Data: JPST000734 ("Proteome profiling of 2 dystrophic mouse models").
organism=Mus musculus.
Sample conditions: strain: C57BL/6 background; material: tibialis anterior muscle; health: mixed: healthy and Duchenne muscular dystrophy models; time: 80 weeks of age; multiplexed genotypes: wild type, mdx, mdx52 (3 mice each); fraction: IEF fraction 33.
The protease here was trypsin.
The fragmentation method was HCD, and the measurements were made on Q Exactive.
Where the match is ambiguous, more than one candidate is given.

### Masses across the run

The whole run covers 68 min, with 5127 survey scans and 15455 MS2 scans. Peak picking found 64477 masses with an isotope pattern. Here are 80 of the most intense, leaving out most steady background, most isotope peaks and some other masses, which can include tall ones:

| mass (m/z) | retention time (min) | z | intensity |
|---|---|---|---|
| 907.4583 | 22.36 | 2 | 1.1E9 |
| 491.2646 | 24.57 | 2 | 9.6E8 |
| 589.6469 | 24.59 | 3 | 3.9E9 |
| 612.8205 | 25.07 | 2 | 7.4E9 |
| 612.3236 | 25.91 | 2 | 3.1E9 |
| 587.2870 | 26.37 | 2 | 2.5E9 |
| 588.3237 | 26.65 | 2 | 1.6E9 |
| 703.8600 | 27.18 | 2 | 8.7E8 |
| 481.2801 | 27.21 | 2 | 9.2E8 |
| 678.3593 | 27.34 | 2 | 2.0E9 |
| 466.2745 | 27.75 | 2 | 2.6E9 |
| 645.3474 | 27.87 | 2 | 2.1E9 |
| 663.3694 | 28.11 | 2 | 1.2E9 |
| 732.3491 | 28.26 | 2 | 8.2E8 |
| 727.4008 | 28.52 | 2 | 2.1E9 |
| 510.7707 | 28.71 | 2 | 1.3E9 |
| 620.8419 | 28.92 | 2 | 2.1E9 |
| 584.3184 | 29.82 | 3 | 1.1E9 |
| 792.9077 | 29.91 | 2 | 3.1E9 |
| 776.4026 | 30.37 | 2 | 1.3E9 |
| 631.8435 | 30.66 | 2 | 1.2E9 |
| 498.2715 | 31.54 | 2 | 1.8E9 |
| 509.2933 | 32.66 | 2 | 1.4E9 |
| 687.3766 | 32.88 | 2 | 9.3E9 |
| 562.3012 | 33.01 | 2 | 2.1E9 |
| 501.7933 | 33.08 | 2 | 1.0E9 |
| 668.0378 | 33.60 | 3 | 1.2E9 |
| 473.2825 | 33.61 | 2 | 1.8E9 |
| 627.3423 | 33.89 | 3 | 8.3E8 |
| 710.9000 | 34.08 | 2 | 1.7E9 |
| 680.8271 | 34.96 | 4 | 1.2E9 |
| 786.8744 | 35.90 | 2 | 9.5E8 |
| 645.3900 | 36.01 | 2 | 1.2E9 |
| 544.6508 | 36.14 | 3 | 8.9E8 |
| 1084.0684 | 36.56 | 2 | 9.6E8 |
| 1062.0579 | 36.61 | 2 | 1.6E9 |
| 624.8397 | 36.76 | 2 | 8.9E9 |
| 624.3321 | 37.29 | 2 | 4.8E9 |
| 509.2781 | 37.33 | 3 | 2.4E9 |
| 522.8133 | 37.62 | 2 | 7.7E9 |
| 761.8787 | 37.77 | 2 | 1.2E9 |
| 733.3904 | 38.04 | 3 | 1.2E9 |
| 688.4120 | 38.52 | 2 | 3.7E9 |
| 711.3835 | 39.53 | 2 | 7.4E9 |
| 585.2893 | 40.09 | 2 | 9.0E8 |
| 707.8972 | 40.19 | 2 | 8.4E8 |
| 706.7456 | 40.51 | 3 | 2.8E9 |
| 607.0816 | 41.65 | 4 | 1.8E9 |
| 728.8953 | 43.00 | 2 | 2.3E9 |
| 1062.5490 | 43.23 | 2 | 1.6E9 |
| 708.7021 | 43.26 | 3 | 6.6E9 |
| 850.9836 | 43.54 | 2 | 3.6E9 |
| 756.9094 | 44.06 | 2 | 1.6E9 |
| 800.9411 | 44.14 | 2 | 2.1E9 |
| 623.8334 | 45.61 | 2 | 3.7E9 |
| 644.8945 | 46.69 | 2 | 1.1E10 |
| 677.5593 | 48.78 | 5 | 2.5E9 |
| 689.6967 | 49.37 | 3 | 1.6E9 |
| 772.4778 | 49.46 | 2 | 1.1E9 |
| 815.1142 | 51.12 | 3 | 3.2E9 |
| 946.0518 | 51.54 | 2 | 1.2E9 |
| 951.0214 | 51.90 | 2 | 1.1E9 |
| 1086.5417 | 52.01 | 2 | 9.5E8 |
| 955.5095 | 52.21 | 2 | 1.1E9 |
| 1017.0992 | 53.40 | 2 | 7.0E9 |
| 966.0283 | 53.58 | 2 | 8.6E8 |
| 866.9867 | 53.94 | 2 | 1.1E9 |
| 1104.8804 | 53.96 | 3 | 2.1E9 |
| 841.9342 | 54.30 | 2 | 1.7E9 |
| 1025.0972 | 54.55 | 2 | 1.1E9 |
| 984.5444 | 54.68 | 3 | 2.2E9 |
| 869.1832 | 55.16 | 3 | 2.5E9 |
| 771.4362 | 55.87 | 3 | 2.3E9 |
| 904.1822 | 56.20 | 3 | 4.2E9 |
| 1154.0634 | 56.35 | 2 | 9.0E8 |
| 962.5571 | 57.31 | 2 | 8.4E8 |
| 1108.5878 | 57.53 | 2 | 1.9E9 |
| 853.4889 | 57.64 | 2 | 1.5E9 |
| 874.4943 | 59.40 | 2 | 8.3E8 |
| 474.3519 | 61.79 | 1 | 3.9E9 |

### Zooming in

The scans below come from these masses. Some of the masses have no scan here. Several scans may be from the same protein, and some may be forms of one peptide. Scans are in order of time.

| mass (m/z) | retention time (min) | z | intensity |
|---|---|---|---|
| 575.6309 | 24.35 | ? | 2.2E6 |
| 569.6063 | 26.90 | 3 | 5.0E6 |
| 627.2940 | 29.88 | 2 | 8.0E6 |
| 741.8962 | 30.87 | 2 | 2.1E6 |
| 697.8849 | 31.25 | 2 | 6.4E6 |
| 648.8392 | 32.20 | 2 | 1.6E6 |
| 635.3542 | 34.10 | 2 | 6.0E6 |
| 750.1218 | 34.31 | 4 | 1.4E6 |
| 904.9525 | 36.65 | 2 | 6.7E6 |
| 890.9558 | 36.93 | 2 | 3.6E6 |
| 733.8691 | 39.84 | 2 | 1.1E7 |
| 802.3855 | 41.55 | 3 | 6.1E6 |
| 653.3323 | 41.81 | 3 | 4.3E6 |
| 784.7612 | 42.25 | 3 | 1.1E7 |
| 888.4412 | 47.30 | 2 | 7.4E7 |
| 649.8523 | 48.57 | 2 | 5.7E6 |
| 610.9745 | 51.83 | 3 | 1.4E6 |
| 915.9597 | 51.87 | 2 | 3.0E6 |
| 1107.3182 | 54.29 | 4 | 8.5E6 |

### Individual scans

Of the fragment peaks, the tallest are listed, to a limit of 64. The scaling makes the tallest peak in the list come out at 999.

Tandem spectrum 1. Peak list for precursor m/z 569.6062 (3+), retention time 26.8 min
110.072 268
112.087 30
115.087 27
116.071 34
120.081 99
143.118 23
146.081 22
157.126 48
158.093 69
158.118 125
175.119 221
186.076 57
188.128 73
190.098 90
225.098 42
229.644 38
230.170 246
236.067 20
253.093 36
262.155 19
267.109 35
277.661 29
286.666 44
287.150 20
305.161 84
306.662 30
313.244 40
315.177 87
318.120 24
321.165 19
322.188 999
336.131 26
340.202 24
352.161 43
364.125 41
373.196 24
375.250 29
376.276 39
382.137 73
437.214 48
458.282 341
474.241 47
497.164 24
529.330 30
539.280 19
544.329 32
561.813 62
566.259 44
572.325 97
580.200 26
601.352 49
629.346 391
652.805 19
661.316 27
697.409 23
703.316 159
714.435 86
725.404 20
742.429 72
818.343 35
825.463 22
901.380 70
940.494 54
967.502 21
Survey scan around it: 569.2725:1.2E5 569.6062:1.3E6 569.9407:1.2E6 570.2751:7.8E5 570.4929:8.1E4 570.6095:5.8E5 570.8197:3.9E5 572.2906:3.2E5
ID: [TMT6plex]-K[Succinyl]NGLM[Oxidation]DHEDFR, 90%
From: Alpha-actinin-2 (Actn2, Q9JI91)
Ions assigned:
110.072 268 imm H
112.087 30 imm R-NH3
115.087 27 none
116.071 34 none
120.081 99 imm F
143.118 23 none
146.081 22 none
157.126 48 none
158.093 69 y1-NH3
158.118 125 none
175.119 221 y1
186.076 57 none
188.128 73 none
190.098 90 none
225.098 42 internal DH-CO
229.644 38 b1++
230.170 246 cleaved tag
236.067 20 none
253.093 36 internal DH
262.155 19 none
267.109 35 internal HE
277.661 29 b2-H2O++
286.666 44 b2++
287.150 20 none
305.161 84 y2-NH3
306.662 30 b3-NH3++
313.244 40 none
315.177 87 b3++
318.120 24 none
321.165 19 none
322.188 999 y2
336.131 26 none
340.202 24 none
352.161 43 y5++
364.125 41 internal DHE-H2O
373.196 24 none
375.250 29 none
376.276 39 none
382.137 73 internal DHE
437.214 48 y3
458.282 341 b1
474.241 47 none
497.164 24 internal DHED
529.330 30 none
539.280 19 none
544.329 32 a2
561.813 62 none
566.259 44 y4
572.325 97 b2
580.200 26 none
601.352 49 a3
629.346 391 b3
652.805 19 none
661.316 27 none
697.409 23 none
703.316 159 y5
714.435 86 a4
725.404 20 b4-NH3
742.429 72 b4
818.343 35 y6
825.463 22 b5-CH4SO
901.380 70 y7-CH4SO
940.494 54 b6-CH4SO
967.502 21 none

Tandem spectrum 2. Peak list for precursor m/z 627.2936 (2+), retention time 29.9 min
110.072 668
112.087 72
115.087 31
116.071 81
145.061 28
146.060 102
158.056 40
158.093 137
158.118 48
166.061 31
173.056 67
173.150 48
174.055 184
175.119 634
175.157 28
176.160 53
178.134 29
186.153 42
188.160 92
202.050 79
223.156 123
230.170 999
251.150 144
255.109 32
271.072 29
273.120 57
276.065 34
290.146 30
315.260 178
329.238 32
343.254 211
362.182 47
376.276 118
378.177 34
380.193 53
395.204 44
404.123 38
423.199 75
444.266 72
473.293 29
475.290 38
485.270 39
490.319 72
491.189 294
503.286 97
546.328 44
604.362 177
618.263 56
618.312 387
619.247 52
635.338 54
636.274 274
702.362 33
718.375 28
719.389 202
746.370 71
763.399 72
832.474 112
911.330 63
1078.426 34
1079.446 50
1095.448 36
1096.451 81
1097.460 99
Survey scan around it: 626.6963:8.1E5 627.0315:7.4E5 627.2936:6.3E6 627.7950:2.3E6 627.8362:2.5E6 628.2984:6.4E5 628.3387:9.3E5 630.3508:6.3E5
ID: [TMT6plex]-IC[Carbamidomethyl]DQW[Dioxidation]DR, 90%
From: Alpha-actinin-2 (Actn2, Q9JI91)
Ions assigned:
110.072 668 none
112.087 72 imm R-NH3
115.087 31 none
116.071 81 none
145.061 28 none
146.060 102 none
158.056 40 none
158.093 137 y1-NH3
158.118 48 none
166.061 31 none
173.056 67 none
173.150 48 none
174.055 184 none
175.119 634 y1
175.157 28 none
176.160 53 none
178.134 29 none
186.153 42 none
188.160 92 none
202.050 79 none
223.156 123 none
230.170 999 cleaved tag
251.150 144 none
255.109 32 none
271.072 29 none
273.120 57 y2-NH3
276.065 34 none
290.146 30 y2
315.260 178 a1
329.238 32 none
343.254 211 b1
362.182 47 none
376.276 118 none
378.177 34 none
380.193 53 none
395.204 44 none
404.123 38 internal C[Carbamidomethyl]DQ
423.199 75 none
444.266 72 none
473.293 29 none
475.290 38 a2
485.270 39 b2-H2O
490.319 72 none
491.189 294 y3-NH3
503.286 97 b2
546.328 44 none
604.362 177 none
618.263 56 y4-H2O
618.312 387 b3
619.247 52 y4-NH3
635.338 54 none
636.274 274 y4
702.362 33 none
718.375 28 a4
719.389 202 none
746.370 71 b4
763.399 72 none
832.474 112 none
911.330 63 y6
1078.426 34 none
1079.446 50 none
1095.448 36 none
1096.451 81 none
1097.460 99 none

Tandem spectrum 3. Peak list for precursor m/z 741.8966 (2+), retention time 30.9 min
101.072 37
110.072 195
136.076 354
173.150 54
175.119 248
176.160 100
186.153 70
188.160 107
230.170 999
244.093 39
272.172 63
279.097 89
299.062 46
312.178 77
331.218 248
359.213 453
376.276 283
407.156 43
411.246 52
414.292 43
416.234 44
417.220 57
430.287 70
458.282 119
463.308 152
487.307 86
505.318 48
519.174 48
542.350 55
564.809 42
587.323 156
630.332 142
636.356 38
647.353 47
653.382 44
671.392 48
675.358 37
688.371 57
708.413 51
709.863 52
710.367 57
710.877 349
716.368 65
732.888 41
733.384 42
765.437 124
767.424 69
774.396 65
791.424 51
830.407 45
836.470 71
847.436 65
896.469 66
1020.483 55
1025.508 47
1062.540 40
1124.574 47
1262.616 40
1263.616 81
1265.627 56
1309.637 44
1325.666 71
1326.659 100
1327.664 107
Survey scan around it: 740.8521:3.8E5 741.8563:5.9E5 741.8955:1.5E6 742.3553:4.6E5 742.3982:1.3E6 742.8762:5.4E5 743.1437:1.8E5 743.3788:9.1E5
ID: [TMT6plex]-EVEENW[Trp->Kynurenin]SK[TMT6plex], 90%
From: E3 ubiquitin-protein ligase UBR4 (Ubr4, A2AN08)
Ions assigned:
101.072 37 none
110.072 195 none
136.076 354 none
173.150 54 none
175.119 248 none
176.160 100 none
186.153 70 none
188.160 107 none
230.170 999 cleaved tag
244.093 39 none
272.172 63 none
279.097 89 none
299.062 46 none
312.178 77 none
331.218 248 a1
359.213 453 b1
376.276 283 y1
407.156 43 none
411.246 52 none
414.292 43 none
416.234 44 none
417.220 57 none
430.287 70 a2
458.282 119 b2
463.308 152 y2
487.307 86 none
505.318 48 none
519.174 48 none
542.350 55 none
564.809 42 none
587.323 156 b3
630.332 142 none
636.356 38 y3-NH3
647.353 47 none
653.382 44 y3
671.392 48 none
675.358 37 none
688.371 57 a4
708.413 51 none
709.863 52 none
710.367 57 none
710.877 349 none
716.368 65 b4
732.888 41 p-H2O++
733.384 42 p-NH3++
765.437 124 none
767.424 69 y4
774.396 65 none
791.424 51 none
830.407 45 b5
836.470 71 none
847.436 65 none
896.469 66 y5
1020.483 55 b6
1025.508 47 y6
1062.540 40 none
1124.574 47 y7
1262.616 40 none
1263.616 81 none
1265.627 56 none
1309.637 44 none
1325.666 71 none
1326.659 100 none
1327.664 107 none

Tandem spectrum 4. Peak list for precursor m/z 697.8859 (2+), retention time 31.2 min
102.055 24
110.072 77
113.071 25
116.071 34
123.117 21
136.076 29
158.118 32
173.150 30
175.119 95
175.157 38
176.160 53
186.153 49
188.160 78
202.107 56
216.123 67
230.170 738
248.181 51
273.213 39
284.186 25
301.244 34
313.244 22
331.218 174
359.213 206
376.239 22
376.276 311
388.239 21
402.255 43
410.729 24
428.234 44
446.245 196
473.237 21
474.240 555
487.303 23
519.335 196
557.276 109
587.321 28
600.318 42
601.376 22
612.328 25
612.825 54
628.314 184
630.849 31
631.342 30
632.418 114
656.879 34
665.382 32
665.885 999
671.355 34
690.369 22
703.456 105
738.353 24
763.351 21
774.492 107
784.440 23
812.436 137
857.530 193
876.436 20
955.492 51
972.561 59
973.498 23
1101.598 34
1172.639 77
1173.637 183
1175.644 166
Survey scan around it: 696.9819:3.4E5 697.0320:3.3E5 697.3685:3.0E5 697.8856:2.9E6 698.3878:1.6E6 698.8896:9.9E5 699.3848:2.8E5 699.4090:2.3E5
ID: [TMT6plex]-EDM[Oxidation]AALE[Methyl]K[TMT6plex], 90%
From: Tubulin alpha-1A chain (Tuba1a, P68369) (or a close relative)
Ions assigned:
102.055 24 imm E
110.072 77 none
113.071 25 none
116.071 34 none
123.117 21 none
136.076 29 none
158.118 32 none
173.150 30 none
175.119 95 none
175.157 38 none
176.160 53 none
186.153 49 none
188.160 78 none
202.107 56 none
216.123 67 none
230.170 738 cleaved tag
248.181 51 none
273.213 39 none
284.186 25 none
301.244 34 none
313.244 22 none
331.218 174 a1
359.213 206 b1
376.239 22 none
376.276 311 y1
388.239 21 none
402.255 43 none
410.729 24 none
428.234 44 none
446.245 196 a2
473.237 21 none
474.240 555 b2
487.303 23 none
519.335 196 y2
557.276 109 b3-CH4SO
587.321 28 none
600.318 42 none
601.376 22 none
612.328 25 none
612.825 54 none
628.314 184 b4-CH4SO
630.849 31 none
631.342 30 none
632.418 114 y3
656.879 34 none
665.382 32 none
665.885 999 p-CH4SO++
671.355 34 none
690.369 22 none
703.456 105 y4
738.353 24 none
763.351 21 b5
774.492 107 y5
784.440 23 none
812.436 137 b6-CH4SO
857.530 193 y6-CH4SO
876.436 20 b6
955.492 51 b7-CH4SO
972.561 59 y7-CH4SO
973.498 23 none
1101.598 34 none
1172.639 77 none
1173.637 183 none
1175.644 166 none

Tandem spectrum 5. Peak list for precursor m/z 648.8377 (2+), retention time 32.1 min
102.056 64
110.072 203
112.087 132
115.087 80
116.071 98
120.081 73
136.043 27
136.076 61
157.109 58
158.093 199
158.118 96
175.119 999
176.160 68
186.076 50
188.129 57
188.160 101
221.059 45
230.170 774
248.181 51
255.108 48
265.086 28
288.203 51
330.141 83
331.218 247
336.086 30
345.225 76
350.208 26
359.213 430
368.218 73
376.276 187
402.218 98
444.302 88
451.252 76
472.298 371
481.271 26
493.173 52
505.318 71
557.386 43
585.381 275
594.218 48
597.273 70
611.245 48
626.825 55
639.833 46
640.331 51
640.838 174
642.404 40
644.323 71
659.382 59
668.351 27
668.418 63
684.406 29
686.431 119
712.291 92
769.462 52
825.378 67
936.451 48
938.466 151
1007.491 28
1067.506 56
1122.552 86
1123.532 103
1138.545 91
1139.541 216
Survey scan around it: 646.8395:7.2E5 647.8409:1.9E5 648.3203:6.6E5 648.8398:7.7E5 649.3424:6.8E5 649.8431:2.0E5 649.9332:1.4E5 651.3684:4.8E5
ID: [TMT6plex]-ELLTTM[Dioxidation]GDR, 90%
From: Myosin regulatory light chain 12B (Myl12b, Q3THE2) (or a close relative)
Ions assigned:
102.056 64 imm E
110.072 203 none
112.087 132 imm R-NH3
115.087 80 none
116.071 98 none
120.081 73 none
136.043 27 none
136.076 61 none
157.109 58 y1-H2O
158.093 199 y1-NH3
158.118 96 none
175.119 999 y1
176.160 68 none
186.076 50 none
188.129 57 none
188.160 101 none
221.059 45 internal M[Dioxidation]G
230.170 774 cleaved tag
248.181 51 none
255.108 48 none
265.086 28 internal TM[Dioxidation]
288.203 51 none
330.141 83 y3-NH3
331.218 247 a1
336.086 30 internal M[Dioxidation]GD
345.225 76 none
350.208 26 none
359.213 430 b1
368.218 73 none
376.276 187 none
402.218 98 none
444.302 88 a2
451.252 76 none
472.298 371 b2
481.271 26 none
493.173 52 y4-NH3
505.318 71 none
557.386 43 a3
585.381 275 b3
594.218 48 y5-NH3
597.273 70 none
611.245 48 y5
626.825 55 none
639.833 46 p-H2O++
640.331 51 p-H2O++ isotope
640.838 174 none
642.404 40 none
644.323 71 none
659.382 59 none
668.351 27 none
668.418 63 b4-H2O
684.406 29 none
686.431 119 b4
712.291 92 y6
769.462 52 b5-H2O
825.378 67 y7
936.451 48 none
938.466 151 y8
1007.491 28 none
1067.506 56 none
1122.552 86 b8
1123.532 103 none
1138.545 91 none
1139.541 216 none

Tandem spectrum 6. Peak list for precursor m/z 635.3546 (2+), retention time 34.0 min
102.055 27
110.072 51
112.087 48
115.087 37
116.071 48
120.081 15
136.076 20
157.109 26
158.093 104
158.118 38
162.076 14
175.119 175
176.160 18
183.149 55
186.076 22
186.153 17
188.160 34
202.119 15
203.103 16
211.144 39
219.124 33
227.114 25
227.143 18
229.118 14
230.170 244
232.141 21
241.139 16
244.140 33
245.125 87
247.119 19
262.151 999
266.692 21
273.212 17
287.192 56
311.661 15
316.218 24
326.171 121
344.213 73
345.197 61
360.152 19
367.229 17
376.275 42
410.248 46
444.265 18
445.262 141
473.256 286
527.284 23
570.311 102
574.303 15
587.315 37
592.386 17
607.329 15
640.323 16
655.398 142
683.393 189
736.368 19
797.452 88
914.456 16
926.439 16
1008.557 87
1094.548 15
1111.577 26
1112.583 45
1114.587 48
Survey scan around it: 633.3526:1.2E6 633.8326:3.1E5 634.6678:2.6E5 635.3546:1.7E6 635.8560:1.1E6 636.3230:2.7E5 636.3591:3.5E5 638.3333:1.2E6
ID: [TMT6plex]-GGEPLPLDSR, 99%
From: Obscurin-like protein 1 (Obsl1, D3YYU8)
Ions assigned:
102.055 27 imm E
110.072 51 none
112.087 48 imm R-NH3
115.087 37 none
116.071 48 none
120.081 15 none
136.076 20 none
157.109 26 y1-H2O
158.093 104 y1-NH3
158.118 38 none
162.076 14 none
175.119 175 y1
176.160 18 none
183.149 55 internal PL-CO
186.076 22 none
186.153 17 none
188.160 34 none
202.119 15 none
203.103 16 none
211.144 39 internal PL
219.124 33 none
227.114 25 none
227.143 18 none
229.118 14 internal LD
230.170 244 cleaved tag
232.141 21 none
241.139 16 none
244.140 33 y2-H2O
245.125 87 y2-NH3
247.119 19 none
262.151 999 y2
266.692 21 none
273.212 17 none
287.192 56 b1
311.661 15 none
316.218 24 a2
326.171 121 internal PLD
344.213 73 b2
345.197 61 none
360.152 19 y3-NH3
367.229 17 none
376.275 42 none
410.248 46 none
444.265 18 none
445.262 141 a3
473.256 286 b3
527.284 23 none
570.311 102 b4
574.303 15 none
587.315 37 y5
592.386 17 none
607.329 15 none
640.323 16 none
655.398 142 a5
683.393 189 b5
736.368 19 none
797.452 88 y7
914.456 16 none
926.439 16 none
1008.557 87 b8
1094.548 15 none
1111.577 26 none
1112.583 45 none
1114.587 48 none

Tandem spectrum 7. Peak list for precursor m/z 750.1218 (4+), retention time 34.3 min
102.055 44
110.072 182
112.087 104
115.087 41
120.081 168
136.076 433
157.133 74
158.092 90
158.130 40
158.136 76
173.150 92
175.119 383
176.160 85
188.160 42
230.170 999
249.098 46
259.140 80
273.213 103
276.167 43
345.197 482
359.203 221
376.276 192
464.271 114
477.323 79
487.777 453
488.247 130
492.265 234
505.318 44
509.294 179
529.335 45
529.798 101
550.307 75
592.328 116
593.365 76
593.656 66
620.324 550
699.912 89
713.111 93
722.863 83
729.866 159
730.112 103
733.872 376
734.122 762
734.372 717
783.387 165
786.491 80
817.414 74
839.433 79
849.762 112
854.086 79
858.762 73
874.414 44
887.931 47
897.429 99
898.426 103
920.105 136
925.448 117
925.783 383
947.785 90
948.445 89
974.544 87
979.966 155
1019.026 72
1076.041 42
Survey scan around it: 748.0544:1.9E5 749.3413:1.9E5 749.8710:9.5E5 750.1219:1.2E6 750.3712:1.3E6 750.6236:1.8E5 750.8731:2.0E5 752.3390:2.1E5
ID: [TMT6plex]-DFQYNEEEMK[TMT6plex]ADK[TMT6plex]EEM[Oxidation]TR via the M+1 peak, 80%; or [TMT6plex]-DFQYNEEEM[Oxidation]K[TMT6plex]ADK[TMT6plex]EEMTR via the M+1 peak, 20%
Positional isomers that this scan does not fully resolve.
From: V-type proton ATPase subunit C 1 (Atp6v1c1, Q9Z1G3)
Ions assigned (best match):
102.055 44 imm E
110.072 182 none
112.087 104 imm R-NH3
115.087 41 none
120.081 168 imm F
136.076 433 imm Y
157.133 74 none
158.092 90 y1-NH3
158.130 40 none
158.136 76 none
173.150 92 none
175.119 383 y1
176.160 85 none
188.160 42 none
230.170 999 cleaved tag
249.098 46 none
259.140 80 y2-NH3
273.213 103 none
276.167 43 y2
345.197 482 b1
359.203 221 y3-CH4SO
376.276 192 none
464.271 114 a2
477.323 79 none
487.777 453 none
488.247 130 y4-CH4SO
492.265 234 b2
505.318 44 none
509.294 179 none
529.335 45 none
529.798 101 none
550.307 75 none
592.328 116 a3
593.365 76 none
593.656 66 none
620.324 550 b3
699.912 89 none
713.111 93 none
722.863 83 none
729.866 159 none
730.112 103 none
733.872 376 p-CH4SO++++
734.122 762 p-CH4SO++++ isotope
734.372 717 p-CH4SO++++ 2nd isotope
783.387 165 b4
786.491 80 none
817.414 74 none
839.433 79 none
849.762 112 none
854.086 79 none
858.762 73 b15+++
874.414 44 none
887.931 47 none
897.429 99 b5
898.426 103 b5 isotope
920.105 136 none
925.448 117 none
925.783 383 none
947.785 90 none
948.445 89 none
974.544 87 y6-CH4SO
979.966 155 b12++
1019.026 72 none
1076.041 42 none

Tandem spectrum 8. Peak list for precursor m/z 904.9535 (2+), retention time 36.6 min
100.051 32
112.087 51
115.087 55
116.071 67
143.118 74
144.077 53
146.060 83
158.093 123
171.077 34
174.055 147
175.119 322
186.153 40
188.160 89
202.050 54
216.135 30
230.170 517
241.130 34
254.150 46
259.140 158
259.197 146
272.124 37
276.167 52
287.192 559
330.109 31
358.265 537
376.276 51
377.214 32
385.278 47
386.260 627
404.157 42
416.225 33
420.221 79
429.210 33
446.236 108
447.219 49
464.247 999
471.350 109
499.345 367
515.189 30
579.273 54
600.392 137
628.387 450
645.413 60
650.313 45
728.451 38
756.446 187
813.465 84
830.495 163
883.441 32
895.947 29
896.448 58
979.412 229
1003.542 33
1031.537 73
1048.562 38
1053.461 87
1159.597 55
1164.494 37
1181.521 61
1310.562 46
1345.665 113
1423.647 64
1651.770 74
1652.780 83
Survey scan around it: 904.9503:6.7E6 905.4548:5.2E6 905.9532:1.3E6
ID: [TMT6plex]-GVLEQGW[Dioxidation]QADSTTR, 90%
From: COP9 signalosome complex subunit 8 (Cops8, Q8VBV7)
Ions assigned:
100.051 32 none
112.087 51 imm R-NH3
115.087 55 none
116.071 67 none
143.118 74 none
144.077 53 none
146.060 83 none
158.093 123 y1-NH3
171.077 34 none
174.055 147 none
175.119 322 y1
186.153 40 none
188.160 89 none
202.050 54 none
216.135 30 none
230.170 517 cleaved tag
241.130 34 none
254.150 46 none
259.140 158 y2-NH3
259.197 146 a1
272.124 37 none
276.167 52 y2
287.192 559 b1
330.109 31 none
358.265 537 a2
376.276 51 none
377.214 32 y3
385.278 47 none
386.260 627 b2
404.157 42 internal QGW[Dioxidation]
416.225 33 none
420.221 79 none
429.210 33 none
446.236 108 y4-H2O
447.219 49 y4-NH3
464.247 999 y4
471.350 109 a3
499.345 367 b3
515.189 30 none
579.273 54 y5
600.392 137 a4
628.387 450 b4
645.413 60 none
650.313 45 y6
728.451 38 a5
756.446 187 b5
813.465 84 b6
830.495 163 none
883.441 32 none
895.947 29 p-H2O++
896.448 58 p-NH3++
979.412 229 y8-NH3
1003.542 33 a7
1031.537 73 b7
1048.562 38 none
1053.461 87 y9
1159.597 55 b8
1164.494 37 y10-NH3
1181.521 61 y10
1310.562 46 y11
1345.665 113 b10
1423.647 64 y12
1651.770 74 none
1652.780 83 none

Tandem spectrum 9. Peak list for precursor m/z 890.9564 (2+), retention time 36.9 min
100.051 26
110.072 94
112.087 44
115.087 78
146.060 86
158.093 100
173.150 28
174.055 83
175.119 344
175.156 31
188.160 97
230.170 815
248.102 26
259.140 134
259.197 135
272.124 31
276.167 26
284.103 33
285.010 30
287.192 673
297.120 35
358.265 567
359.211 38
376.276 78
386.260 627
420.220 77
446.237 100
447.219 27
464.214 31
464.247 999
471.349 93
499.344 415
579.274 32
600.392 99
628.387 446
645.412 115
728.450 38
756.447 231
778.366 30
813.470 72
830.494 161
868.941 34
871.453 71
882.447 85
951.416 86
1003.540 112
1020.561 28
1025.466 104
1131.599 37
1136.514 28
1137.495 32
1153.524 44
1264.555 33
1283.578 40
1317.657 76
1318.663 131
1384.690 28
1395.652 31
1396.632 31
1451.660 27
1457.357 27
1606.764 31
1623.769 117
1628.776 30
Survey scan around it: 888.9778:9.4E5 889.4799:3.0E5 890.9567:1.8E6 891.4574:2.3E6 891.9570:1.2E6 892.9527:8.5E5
Relative to scan 8, this peptide measures about 27.99 Da lighter. The peaks in common include that scan's b3, b4, b5, b6, y1, y2, y4 and y5. Moved by the same mass: that scan's b7 to 1003.540, b8 to 1131.599, b10 to 1317.657, y9 to 1025.466, y10 to 1153.524.
ID: [TMT6plex]-GVLEQGW[Trp->Kynurenin]QADSTTR, 90%
From: COP9 signalosome complex subunit 8 (Cops8, Q8VBV7)
Ions assigned:
100.051 26 none
110.072 94 none
112.087 44 imm R-NH3
115.087 78 none
146.060 86 none
158.093 100 y1-NH3
173.150 28 none
174.055 83 none
175.119 344 y1
175.156 31 none
188.160 97 none
230.170 815 cleaved tag
248.102 26 internal GW[Trp->Kynurenin]
259.140 134 y2-NH3
259.197 135 a1
272.124 31 none
276.167 26 y2
284.103 33 none
285.010 30 none
287.192 673 b1
297.120 35 none
358.265 567 a2
359.211 38 none
376.276 78 none
386.260 627 b2
420.220 77 none
446.237 100 y4-H2O
447.219 27 y4-NH3
464.214 31 none
464.247 999 y4
471.349 93 a3
499.344 415 b3
579.274 32 y5
600.392 99 a4
628.387 446 b4
645.412 115 none
728.450 38 a5
756.447 231 b5
778.366 30 y7
813.470 72 b6
830.494 161 none
868.941 34 none
871.453 71 none
882.447 85 p-NH3++
951.416 86 y8-NH3
1003.540 112 b7
1020.561 28 none
1025.466 104 y9
1131.599 37 b8
1136.514 28 none
1137.495 32 none
1153.524 44 y10
1264.555 33 y11-H2O
1283.578 40 none
1317.657 76 b10
1318.663 131 none
1384.690 28 none
1395.652 31 y12
1396.632 31 none
1451.660 27 none
1457.357 27 none
1606.764 31 none
1623.769 117 none
1628.776 30 none

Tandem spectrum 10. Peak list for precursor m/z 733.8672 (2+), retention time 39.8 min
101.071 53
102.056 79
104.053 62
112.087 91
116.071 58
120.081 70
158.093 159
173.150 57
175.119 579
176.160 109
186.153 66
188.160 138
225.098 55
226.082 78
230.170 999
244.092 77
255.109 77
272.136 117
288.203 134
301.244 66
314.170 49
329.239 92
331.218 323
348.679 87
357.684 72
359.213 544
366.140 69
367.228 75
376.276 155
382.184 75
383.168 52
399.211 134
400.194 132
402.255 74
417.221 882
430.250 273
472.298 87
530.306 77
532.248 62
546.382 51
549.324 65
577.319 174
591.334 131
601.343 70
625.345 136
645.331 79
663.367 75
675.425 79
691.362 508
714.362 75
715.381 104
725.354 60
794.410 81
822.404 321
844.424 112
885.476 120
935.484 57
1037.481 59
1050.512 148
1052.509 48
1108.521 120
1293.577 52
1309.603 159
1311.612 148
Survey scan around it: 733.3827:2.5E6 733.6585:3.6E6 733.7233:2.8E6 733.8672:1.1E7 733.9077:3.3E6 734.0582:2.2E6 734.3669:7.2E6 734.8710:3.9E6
ID: [TMT6plex]-EAFNMIDQNR, 99%
From: Myosin regulatory light chain 12B (Myl12b, Q3THE2) (or a close relative)
Ions assigned:
101.071 53 imm Q
102.056 79 imm E
104.053 62 imm M
112.087 91 imm R-NH3
116.071 58 none
120.081 70 imm F
158.093 159 y1-NH3
173.150 57 none
175.119 579 y1
176.160 109 none
186.153 66 none
188.160 138 none
225.098 55 none
226.082 78 none
230.170 999 cleaved tag
244.092 77 internal DQ
255.109 77 none
272.136 117 y2-NH3
288.203 134 none
301.244 66 none
314.170 49 none
329.239 92 none
331.218 323 a1
348.679 87 none
357.684 72 none
359.213 544 b1
366.140 69 none
367.228 75 none
376.276 155 none
382.184 75 none
383.168 52 none
399.211 134 y3-H2O
400.194 132 y3-NH3
402.255 74 a2
417.221 882 y3
430.250 273 b2
472.298 87 none
530.306 77 none
532.248 62 y4
546.382 51 none
549.324 65 a3
577.319 174 b3
591.334 131 none
601.343 70 none
625.345 136 none
645.331 79 y5
663.367 75 a4
675.425 79 none
691.362 508 b4
714.362 75 none
715.381 104 none
725.354 60 p-NH3++
794.410 81 a5
822.404 321 b5
844.424 112 none
885.476 120 none
935.484 57 b6
1037.481 59 y8
1050.512 148 b7
1052.509 48 none
1108.521 120 y9
1293.577 52 none
1309.603 159 none
1311.612 148 none

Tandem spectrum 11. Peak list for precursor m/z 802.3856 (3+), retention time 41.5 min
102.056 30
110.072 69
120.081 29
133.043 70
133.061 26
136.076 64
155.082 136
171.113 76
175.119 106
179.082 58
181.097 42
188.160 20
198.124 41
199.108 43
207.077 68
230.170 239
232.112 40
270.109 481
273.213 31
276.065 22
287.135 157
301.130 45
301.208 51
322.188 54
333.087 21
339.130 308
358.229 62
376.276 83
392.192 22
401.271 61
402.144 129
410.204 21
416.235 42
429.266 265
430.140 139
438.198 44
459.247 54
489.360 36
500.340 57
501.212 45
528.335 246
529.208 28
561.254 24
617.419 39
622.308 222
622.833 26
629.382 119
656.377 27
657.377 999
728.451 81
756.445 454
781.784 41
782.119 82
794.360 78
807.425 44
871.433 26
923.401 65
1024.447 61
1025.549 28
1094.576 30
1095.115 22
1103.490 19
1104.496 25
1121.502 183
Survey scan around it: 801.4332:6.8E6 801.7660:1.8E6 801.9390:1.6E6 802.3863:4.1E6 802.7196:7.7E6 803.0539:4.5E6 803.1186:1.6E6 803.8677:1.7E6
ID: [TMT6plex]-AGAVEVPGDC[Carbamidomethyl]VPTEGDYHFR, 99%
From: Obscurin-like protein 1 (Obsl1, D3YYU8)
Ions assigned:
102.056 30 imm E
110.072 69 imm H
120.081 29 imm F
133.043 70 imm C(cam)
133.061 26 none
136.076 64 imm Y
155.082 136 internal PG
171.113 76 internal AV
175.119 106 y1
179.082 58 none
181.097 42 internal PT-H2O
188.160 20 none
198.124 41 none
199.108 43 internal PT
207.077 68 none
230.170 239 cleaved tag
232.112 40 none
270.109 481 internal PGD
273.213 31 a1
276.065 22 internal DC[Carbamidomethyl]
287.135 157 none
301.130 45 internal YH
301.208 51 b1
322.188 54 y2
333.087 21 internal GDC[Carbamidomethyl]
339.130 308 none
358.229 62 b2
376.276 83 none
392.192 22 none
401.271 61 a3
402.144 129 none
410.204 21 none
416.235 42 none
429.266 265 b3
430.140 139 internal PGDC[Carbamidomethyl]
438.198 44 none
459.247 54 y3
489.360 36 none
500.340 57 a4
501.212 45 none
528.335 246 b4
529.208 28 internal PGDC[Carbamidomethyl]V
561.254 24 y9++
617.419 39 none
622.308 222 y4
622.833 26 none
629.382 119 a5
656.377 27 none
657.377 999 b5
728.451 81 a6
756.445 454 b6
781.784 41 none
782.119 82 none
794.360 78 y6
807.425 44 none
871.433 26 none
923.401 65 y7
1024.447 61 y8
1025.549 28 b9
1094.576 30 none
1095.115 22 none
1103.490 19 y9-H2O
1104.496 25 y9-H2O isotope
1121.502 183 y9

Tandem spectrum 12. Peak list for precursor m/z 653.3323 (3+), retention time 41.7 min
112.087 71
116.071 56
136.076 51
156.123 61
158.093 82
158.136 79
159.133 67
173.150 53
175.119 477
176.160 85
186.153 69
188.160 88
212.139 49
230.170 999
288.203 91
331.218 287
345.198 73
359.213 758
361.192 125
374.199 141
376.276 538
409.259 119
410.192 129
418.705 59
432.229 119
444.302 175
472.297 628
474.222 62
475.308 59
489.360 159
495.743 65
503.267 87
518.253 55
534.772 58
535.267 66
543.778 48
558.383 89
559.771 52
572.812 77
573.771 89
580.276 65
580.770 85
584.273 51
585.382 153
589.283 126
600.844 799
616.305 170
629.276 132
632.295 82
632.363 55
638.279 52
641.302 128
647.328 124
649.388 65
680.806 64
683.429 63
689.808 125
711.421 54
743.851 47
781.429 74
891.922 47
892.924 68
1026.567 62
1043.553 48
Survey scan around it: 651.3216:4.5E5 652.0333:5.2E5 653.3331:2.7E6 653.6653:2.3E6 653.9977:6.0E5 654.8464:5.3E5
ID: none found

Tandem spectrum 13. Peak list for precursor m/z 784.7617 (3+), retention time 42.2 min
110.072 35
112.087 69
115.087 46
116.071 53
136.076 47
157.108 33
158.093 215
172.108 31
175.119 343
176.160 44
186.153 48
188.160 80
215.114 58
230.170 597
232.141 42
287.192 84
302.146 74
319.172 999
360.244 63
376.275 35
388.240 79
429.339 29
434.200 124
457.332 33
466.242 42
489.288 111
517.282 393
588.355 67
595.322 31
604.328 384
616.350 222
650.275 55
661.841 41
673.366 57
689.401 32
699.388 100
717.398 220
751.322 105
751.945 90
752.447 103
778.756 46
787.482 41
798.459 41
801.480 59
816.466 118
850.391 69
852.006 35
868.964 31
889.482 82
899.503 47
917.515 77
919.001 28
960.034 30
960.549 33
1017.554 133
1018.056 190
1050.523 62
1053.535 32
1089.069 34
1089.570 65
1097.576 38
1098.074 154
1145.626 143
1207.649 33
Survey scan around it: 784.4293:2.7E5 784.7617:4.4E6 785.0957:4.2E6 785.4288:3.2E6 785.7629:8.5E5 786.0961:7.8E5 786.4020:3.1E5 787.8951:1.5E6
ID: [TMT6plex]-GTEVTVTIDK[TMT6plex]VTSEDSGR, 99%
From: Myomesin-3 (Myom3, A2ABU4)
Ions assigned:
110.072 35 none
112.087 69 imm R-NH3
115.087 46 none
116.071 53 none
136.076 47 none
157.108 33 y1-H2O
158.093 215 y1-NH3
172.108 31 none
175.119 343 y1
176.160 44 none
186.153 48 none
188.160 80 none
215.114 58 y2-NH3
230.170 597 cleaved tag
232.141 42 y2
287.192 84 b1
302.146 74 y3-NH3
319.172 999 y3
360.244 63 a2
376.275 35 none
388.240 79 b2
429.339 29 internal K[TMT6plex]V-CO
434.200 124 y4
457.332 33 internal K[TMT6plex]V
466.242 42 none
489.288 111 a3
517.282 393 b3
588.355 67 a4
595.322 31 y9-H2O++
604.328 384 y9++
616.350 222 b4
650.275 55 y6
661.841 41 y10++
673.366 57 none
689.401 32 a5
699.388 100 b5-H2O
717.398 220 b5
751.322 105 y7
751.945 90 b10++
752.447 103 b10++ isotope
778.756 46 p-H2O+++
787.482 41 none
798.459 41 b6-H2O
801.480 59 b11++
816.466 118 b6
850.391 69 y8
852.006 35 b12++
868.964 31 y14++
889.482 82 none
899.503 47 b7-H2O
917.515 77 b7
919.001 28 none
960.034 30 b14++
960.549 33 none
1017.554 133 b15++
1018.056 190 b15++ isotope
1050.523 62 none
1053.535 32 none
1089.069 34 none
1089.570 65 none
1097.576 38 none
1098.074 154 none
1145.626 143 b9
1207.649 33 y9

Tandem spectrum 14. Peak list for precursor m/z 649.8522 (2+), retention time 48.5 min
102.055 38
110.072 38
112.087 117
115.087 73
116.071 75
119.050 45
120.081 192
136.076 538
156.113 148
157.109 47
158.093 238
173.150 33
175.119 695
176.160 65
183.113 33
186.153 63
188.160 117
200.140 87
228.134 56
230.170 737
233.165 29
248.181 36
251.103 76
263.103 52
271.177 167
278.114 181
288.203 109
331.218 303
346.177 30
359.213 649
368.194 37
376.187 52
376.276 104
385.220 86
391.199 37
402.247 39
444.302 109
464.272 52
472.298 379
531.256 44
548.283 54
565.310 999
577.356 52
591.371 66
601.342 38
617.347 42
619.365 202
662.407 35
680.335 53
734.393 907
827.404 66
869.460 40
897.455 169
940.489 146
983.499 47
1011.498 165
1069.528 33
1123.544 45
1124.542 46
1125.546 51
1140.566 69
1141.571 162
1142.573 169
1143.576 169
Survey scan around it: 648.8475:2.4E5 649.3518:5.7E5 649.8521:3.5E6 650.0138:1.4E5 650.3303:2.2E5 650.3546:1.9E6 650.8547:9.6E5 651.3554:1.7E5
ID: [TMT6plex]-ELFDYNLR, 99%
From: E3 ubiquitin-protein ligase UBR4 (Ubr4, A2AN08)
Ions assigned:
102.055 38 imm E
110.072 38 none
112.087 117 imm R-NH3
115.087 73 none
116.071 75 none
119.050 45 none
120.081 192 imm F
136.076 538 imm Y
156.113 148 none
157.109 47 y1-H2O
158.093 238 y1-NH3
173.150 33 none
175.119 695 y1
176.160 65 none
183.113 33 none
186.153 63 none
188.160 117 none
200.140 87 internal NL-CO
228.134 56 internal NL
230.170 737 cleaved tag
233.165 29 none
248.181 36 none
251.103 76 none
263.103 52 internal FD
271.177 167 y2-NH3
278.114 181 internal YN
288.203 109 y2
331.218 303 a1
346.177 30 none
359.213 649 b1
368.194 37 none
376.187 52 internal LFD
376.276 104 none
385.220 86 y3-NH3
391.199 37 internal YNL
402.247 39 y3
444.302 109 a2
464.272 52 none
472.298 379 b2
531.256 44 none
548.283 54 y4-NH3
565.310 999 y4
577.356 52 none
591.371 66 a3
601.342 38 none
617.347 42 none
619.365 202 b3
662.407 35 none
680.335 53 y5
734.393 907 b4
827.404 66 y6
869.460 40 a5
897.455 169 b5
940.489 146 y7
983.499 47 a6
1011.498 165 b6
1069.528 33 none
1123.544 45 none
1124.542 46 none
1125.546 51 none
1140.566 69 none
1141.571 162 none
1142.573 169 none
1143.576 169 none

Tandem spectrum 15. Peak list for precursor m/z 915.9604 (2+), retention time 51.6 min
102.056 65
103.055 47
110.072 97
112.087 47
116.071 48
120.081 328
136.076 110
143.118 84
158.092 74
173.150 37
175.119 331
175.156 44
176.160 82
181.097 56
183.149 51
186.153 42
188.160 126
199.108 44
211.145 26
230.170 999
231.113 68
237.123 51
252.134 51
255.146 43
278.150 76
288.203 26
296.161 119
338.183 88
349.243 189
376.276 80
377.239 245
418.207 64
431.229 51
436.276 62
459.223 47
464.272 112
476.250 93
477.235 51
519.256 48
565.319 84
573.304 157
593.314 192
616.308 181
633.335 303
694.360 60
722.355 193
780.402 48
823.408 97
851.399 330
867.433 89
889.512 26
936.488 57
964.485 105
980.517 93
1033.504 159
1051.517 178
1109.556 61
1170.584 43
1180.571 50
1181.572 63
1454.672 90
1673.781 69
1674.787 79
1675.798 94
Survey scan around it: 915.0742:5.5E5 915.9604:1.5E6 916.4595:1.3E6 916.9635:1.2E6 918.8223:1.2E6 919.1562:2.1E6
ID: [TMT6plex]-FSEEEISFPPTYR, 99%
From: Phosphatidylinositol 3,4,5-trisphosphate 5-phosphatase 2 (Inppl1, Q6P549)
Ions assigned:
102.056 65 imm E
103.055 47 none
110.072 97 none
112.087 47 imm R-NH3
116.071 48 none
120.081 328 imm F
136.076 110 imm Y
143.118 84 none
158.092 74 y1-NH3
173.150 37 none
175.119 331 y1
175.156 44 none
176.160 82 none
181.097 56 internal PT-H2O
183.149 51 none
186.153 42 none
188.160 126 none
199.108 44 internal PT
211.145 26 none
230.170 999 cleaved tag
231.113 68 none
237.123 51 none
252.134 51 none
255.146 43 none
278.150 76 internal PPT-H2O
288.203 26 none
296.161 119 internal PPT
338.183 88 y2
349.243 189 a1
376.276 80 none
377.239 245 b1
418.207 64 none
431.229 51 none
436.276 62 a2
459.223 47 internal PPTY
464.272 112 b2
476.250 93 none
477.235 51 internal EISF
519.256 48 y4-NH3
565.319 84 a3
573.304 157 none
593.314 192 b3
616.308 181 y5-NH3
633.335 303 y5
694.360 60 a4
722.355 193 b4
780.402 48 y6
823.408 97 a5
851.399 330 b5
867.433 89 y7
889.512 26 none
936.488 57 a6
964.485 105 b6
980.517 93 y8
1033.504 159 b7-H2O
1051.517 178 b7
1109.556 61 y9
1170.584 43 none
1180.571 50 b8-H2O
1181.572 63 b8-H2O isotope
1454.672 90 y12
1673.781 69 none
1674.787 79 none
1675.798 94 none

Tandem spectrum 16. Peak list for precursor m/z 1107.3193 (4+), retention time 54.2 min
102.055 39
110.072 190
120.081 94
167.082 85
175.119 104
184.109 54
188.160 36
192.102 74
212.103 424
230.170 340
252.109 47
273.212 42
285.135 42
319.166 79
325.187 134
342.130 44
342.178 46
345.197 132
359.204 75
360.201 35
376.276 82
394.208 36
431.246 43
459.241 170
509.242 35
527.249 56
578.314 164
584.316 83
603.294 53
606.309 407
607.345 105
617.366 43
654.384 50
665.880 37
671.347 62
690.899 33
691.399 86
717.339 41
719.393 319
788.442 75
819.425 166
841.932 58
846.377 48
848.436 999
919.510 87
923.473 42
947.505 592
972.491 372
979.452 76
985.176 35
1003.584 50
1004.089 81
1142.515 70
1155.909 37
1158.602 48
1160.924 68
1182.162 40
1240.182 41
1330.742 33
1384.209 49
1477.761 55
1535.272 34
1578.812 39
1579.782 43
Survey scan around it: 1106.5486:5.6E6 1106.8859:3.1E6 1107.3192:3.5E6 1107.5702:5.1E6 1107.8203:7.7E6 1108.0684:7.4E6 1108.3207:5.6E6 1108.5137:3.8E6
ID: [TMT6plex]-DNFLEVPNLSDSVC[Carbamidomethyl]EDEEVK[TMT6plex]ATFK[TMT6plex]PGFSPQPSR, 99%
From: Protein phosphatase 1 regulatory subunit 3A (Ppp1r3a, Q99MR9)
Ions assigned:
102.055 39 imm E
110.072 190 none
120.081 94 imm F
167.082 85 none
175.119 104 y1
184.109 54 internal PN-CO
188.160 36 none
192.102 74 none
212.103 424 internal PN
230.170 340 cleaved tag
252.109 47 none
273.212 42 none
285.135 42 none
319.166 79 none
325.187 134 internal PNL
342.130 44 none
342.178 46 y3-NH3
345.197 132 b1
359.204 75 y3
360.201 35 none
376.276 82 none
394.208 36 none
431.246 43 a2
459.241 170 b2
509.242 35 none
527.249 56 internal PNLSD
578.314 164 a3
584.316 83 y5
603.294 53 none
606.309 407 b3
607.345 105 none
617.366 43 none
654.384 50 none
665.880 37 none
671.347 62 y6
690.899 33 none
691.399 86 a4
717.339 41 none
719.393 319 b4
788.442 75 y17+++
819.425 166 none
841.932 58 none
846.377 48 none
848.436 999 b5
919.510 87 a6
923.473 42 none
947.505 592 b6
972.491 372 y9
979.452 76 none
985.176 35 y22+++
1003.584 50 y14++
1004.089 81 y14++ isotope
1142.515 70 none
1155.909 37 none
1158.602 48 b8
1160.924 68 none
1182.162 40 y17++
1240.182 41 none
1330.742 33 none
1384.209 49 y20++
1477.761 55 none
1535.272 34 none
1578.812 39 none
1579.782 43 none

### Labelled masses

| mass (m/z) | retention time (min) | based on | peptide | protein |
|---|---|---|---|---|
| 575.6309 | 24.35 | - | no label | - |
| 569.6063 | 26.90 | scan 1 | [TMT6plex]-K[Succinyl]NGLM[Oxidation]DHEDFR | Actn2 |
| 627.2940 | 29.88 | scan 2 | [TMT6plex]-IC[Carbamidomethyl]DQW[Dioxidation]DR | Actn2 |
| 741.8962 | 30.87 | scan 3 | [TMT6plex]-EVEENW[Trp->Kynurenin]SK[TMT6plex] | Ubr4 |
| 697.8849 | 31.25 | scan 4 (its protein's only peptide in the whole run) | [TMT6plex]-EDM[Oxidation]AALE[Methyl]K[TMT6plex] | Tuba1a (or a close relative) (rests on one peptide) |
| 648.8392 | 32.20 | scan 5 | [TMT6plex]-ELLTTM[Dioxidation]GDR | Myl12b (or a close relative) |
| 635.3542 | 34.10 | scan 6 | [TMT6plex]-GGEPLPLDSR | Obsl1 |
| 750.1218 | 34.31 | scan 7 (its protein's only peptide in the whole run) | [TMT6plex]-DFQYNEEEMK[TMT6plex]ADK[TMT6plex]EEM[Oxidation]TR via the M+1 peak (site uncertain) | Atp6v1c1 (rests on one peptide) |
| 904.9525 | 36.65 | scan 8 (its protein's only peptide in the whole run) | [TMT6plex]-GVLEQGW[Dioxidation]QADSTTR | Cops8 (rests on one peptide) |
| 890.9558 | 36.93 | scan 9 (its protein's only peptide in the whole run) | [TMT6plex]-GVLEQGW[Trp->Kynurenin]QADSTTR | Cops8 (rests on one peptide) |
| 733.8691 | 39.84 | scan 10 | [TMT6plex]-EAFNMIDQNR | Myl12b (or a close relative) |
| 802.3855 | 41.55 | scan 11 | [TMT6plex]-AGAVEVPGDC[Carbamidomethyl]VPTEGDYHFR | Obsl1 |
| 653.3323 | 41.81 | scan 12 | no label | - |
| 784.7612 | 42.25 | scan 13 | [TMT6plex]-GTEVTVTIDK[TMT6plex]VTSEDSGR | Myom3 |
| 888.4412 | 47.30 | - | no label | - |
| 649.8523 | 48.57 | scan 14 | [TMT6plex]-ELFDYNLR | Ubr4 |
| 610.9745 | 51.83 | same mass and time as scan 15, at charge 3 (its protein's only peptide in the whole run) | [TMT6plex]-FSEEEISFPPTYR | Inppl1 (rests on one peptide) |
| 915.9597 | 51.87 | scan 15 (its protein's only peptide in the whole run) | [TMT6plex]-FSEEEISFPPTYR | Inppl1 (rests on one peptide) |
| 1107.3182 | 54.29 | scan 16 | [TMT6plex]-DNFLEVPNLSDSVC[Carbamidomethyl]EDEEVK[TMT6plex]ATFK[TMT6plex]PGFSPQPSR | Ppp1r3a |

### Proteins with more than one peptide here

- Scans 1 and 2: 2 peptides of Alpha-actinin-2 (Actn2, Q9JI91). These scans cover residues 486-492 and 769-779 of its 894 residues.
- Scans 3 and 14: 2 peptides of E3 ubiquitin-protein ligase UBR4 (Ubr4, A2AN08). These scans cover residues 913-920 and 3905-3912 of its 5180 residues.
- Scans 5 and 10: 2 peptides of Myosin regulatory light chain 12B (Myl12b, Q3THE2). These scans cover residues 36-45 and 125-133 of its 172 residues. Each could also come from a close relative.
- Scans 6 and 11: 2 peptides of Obscurin-like protein 1 (Obsl1, D3YYU8). These scans cover residues 572-591 and 1394-1403 of its 1804 residues.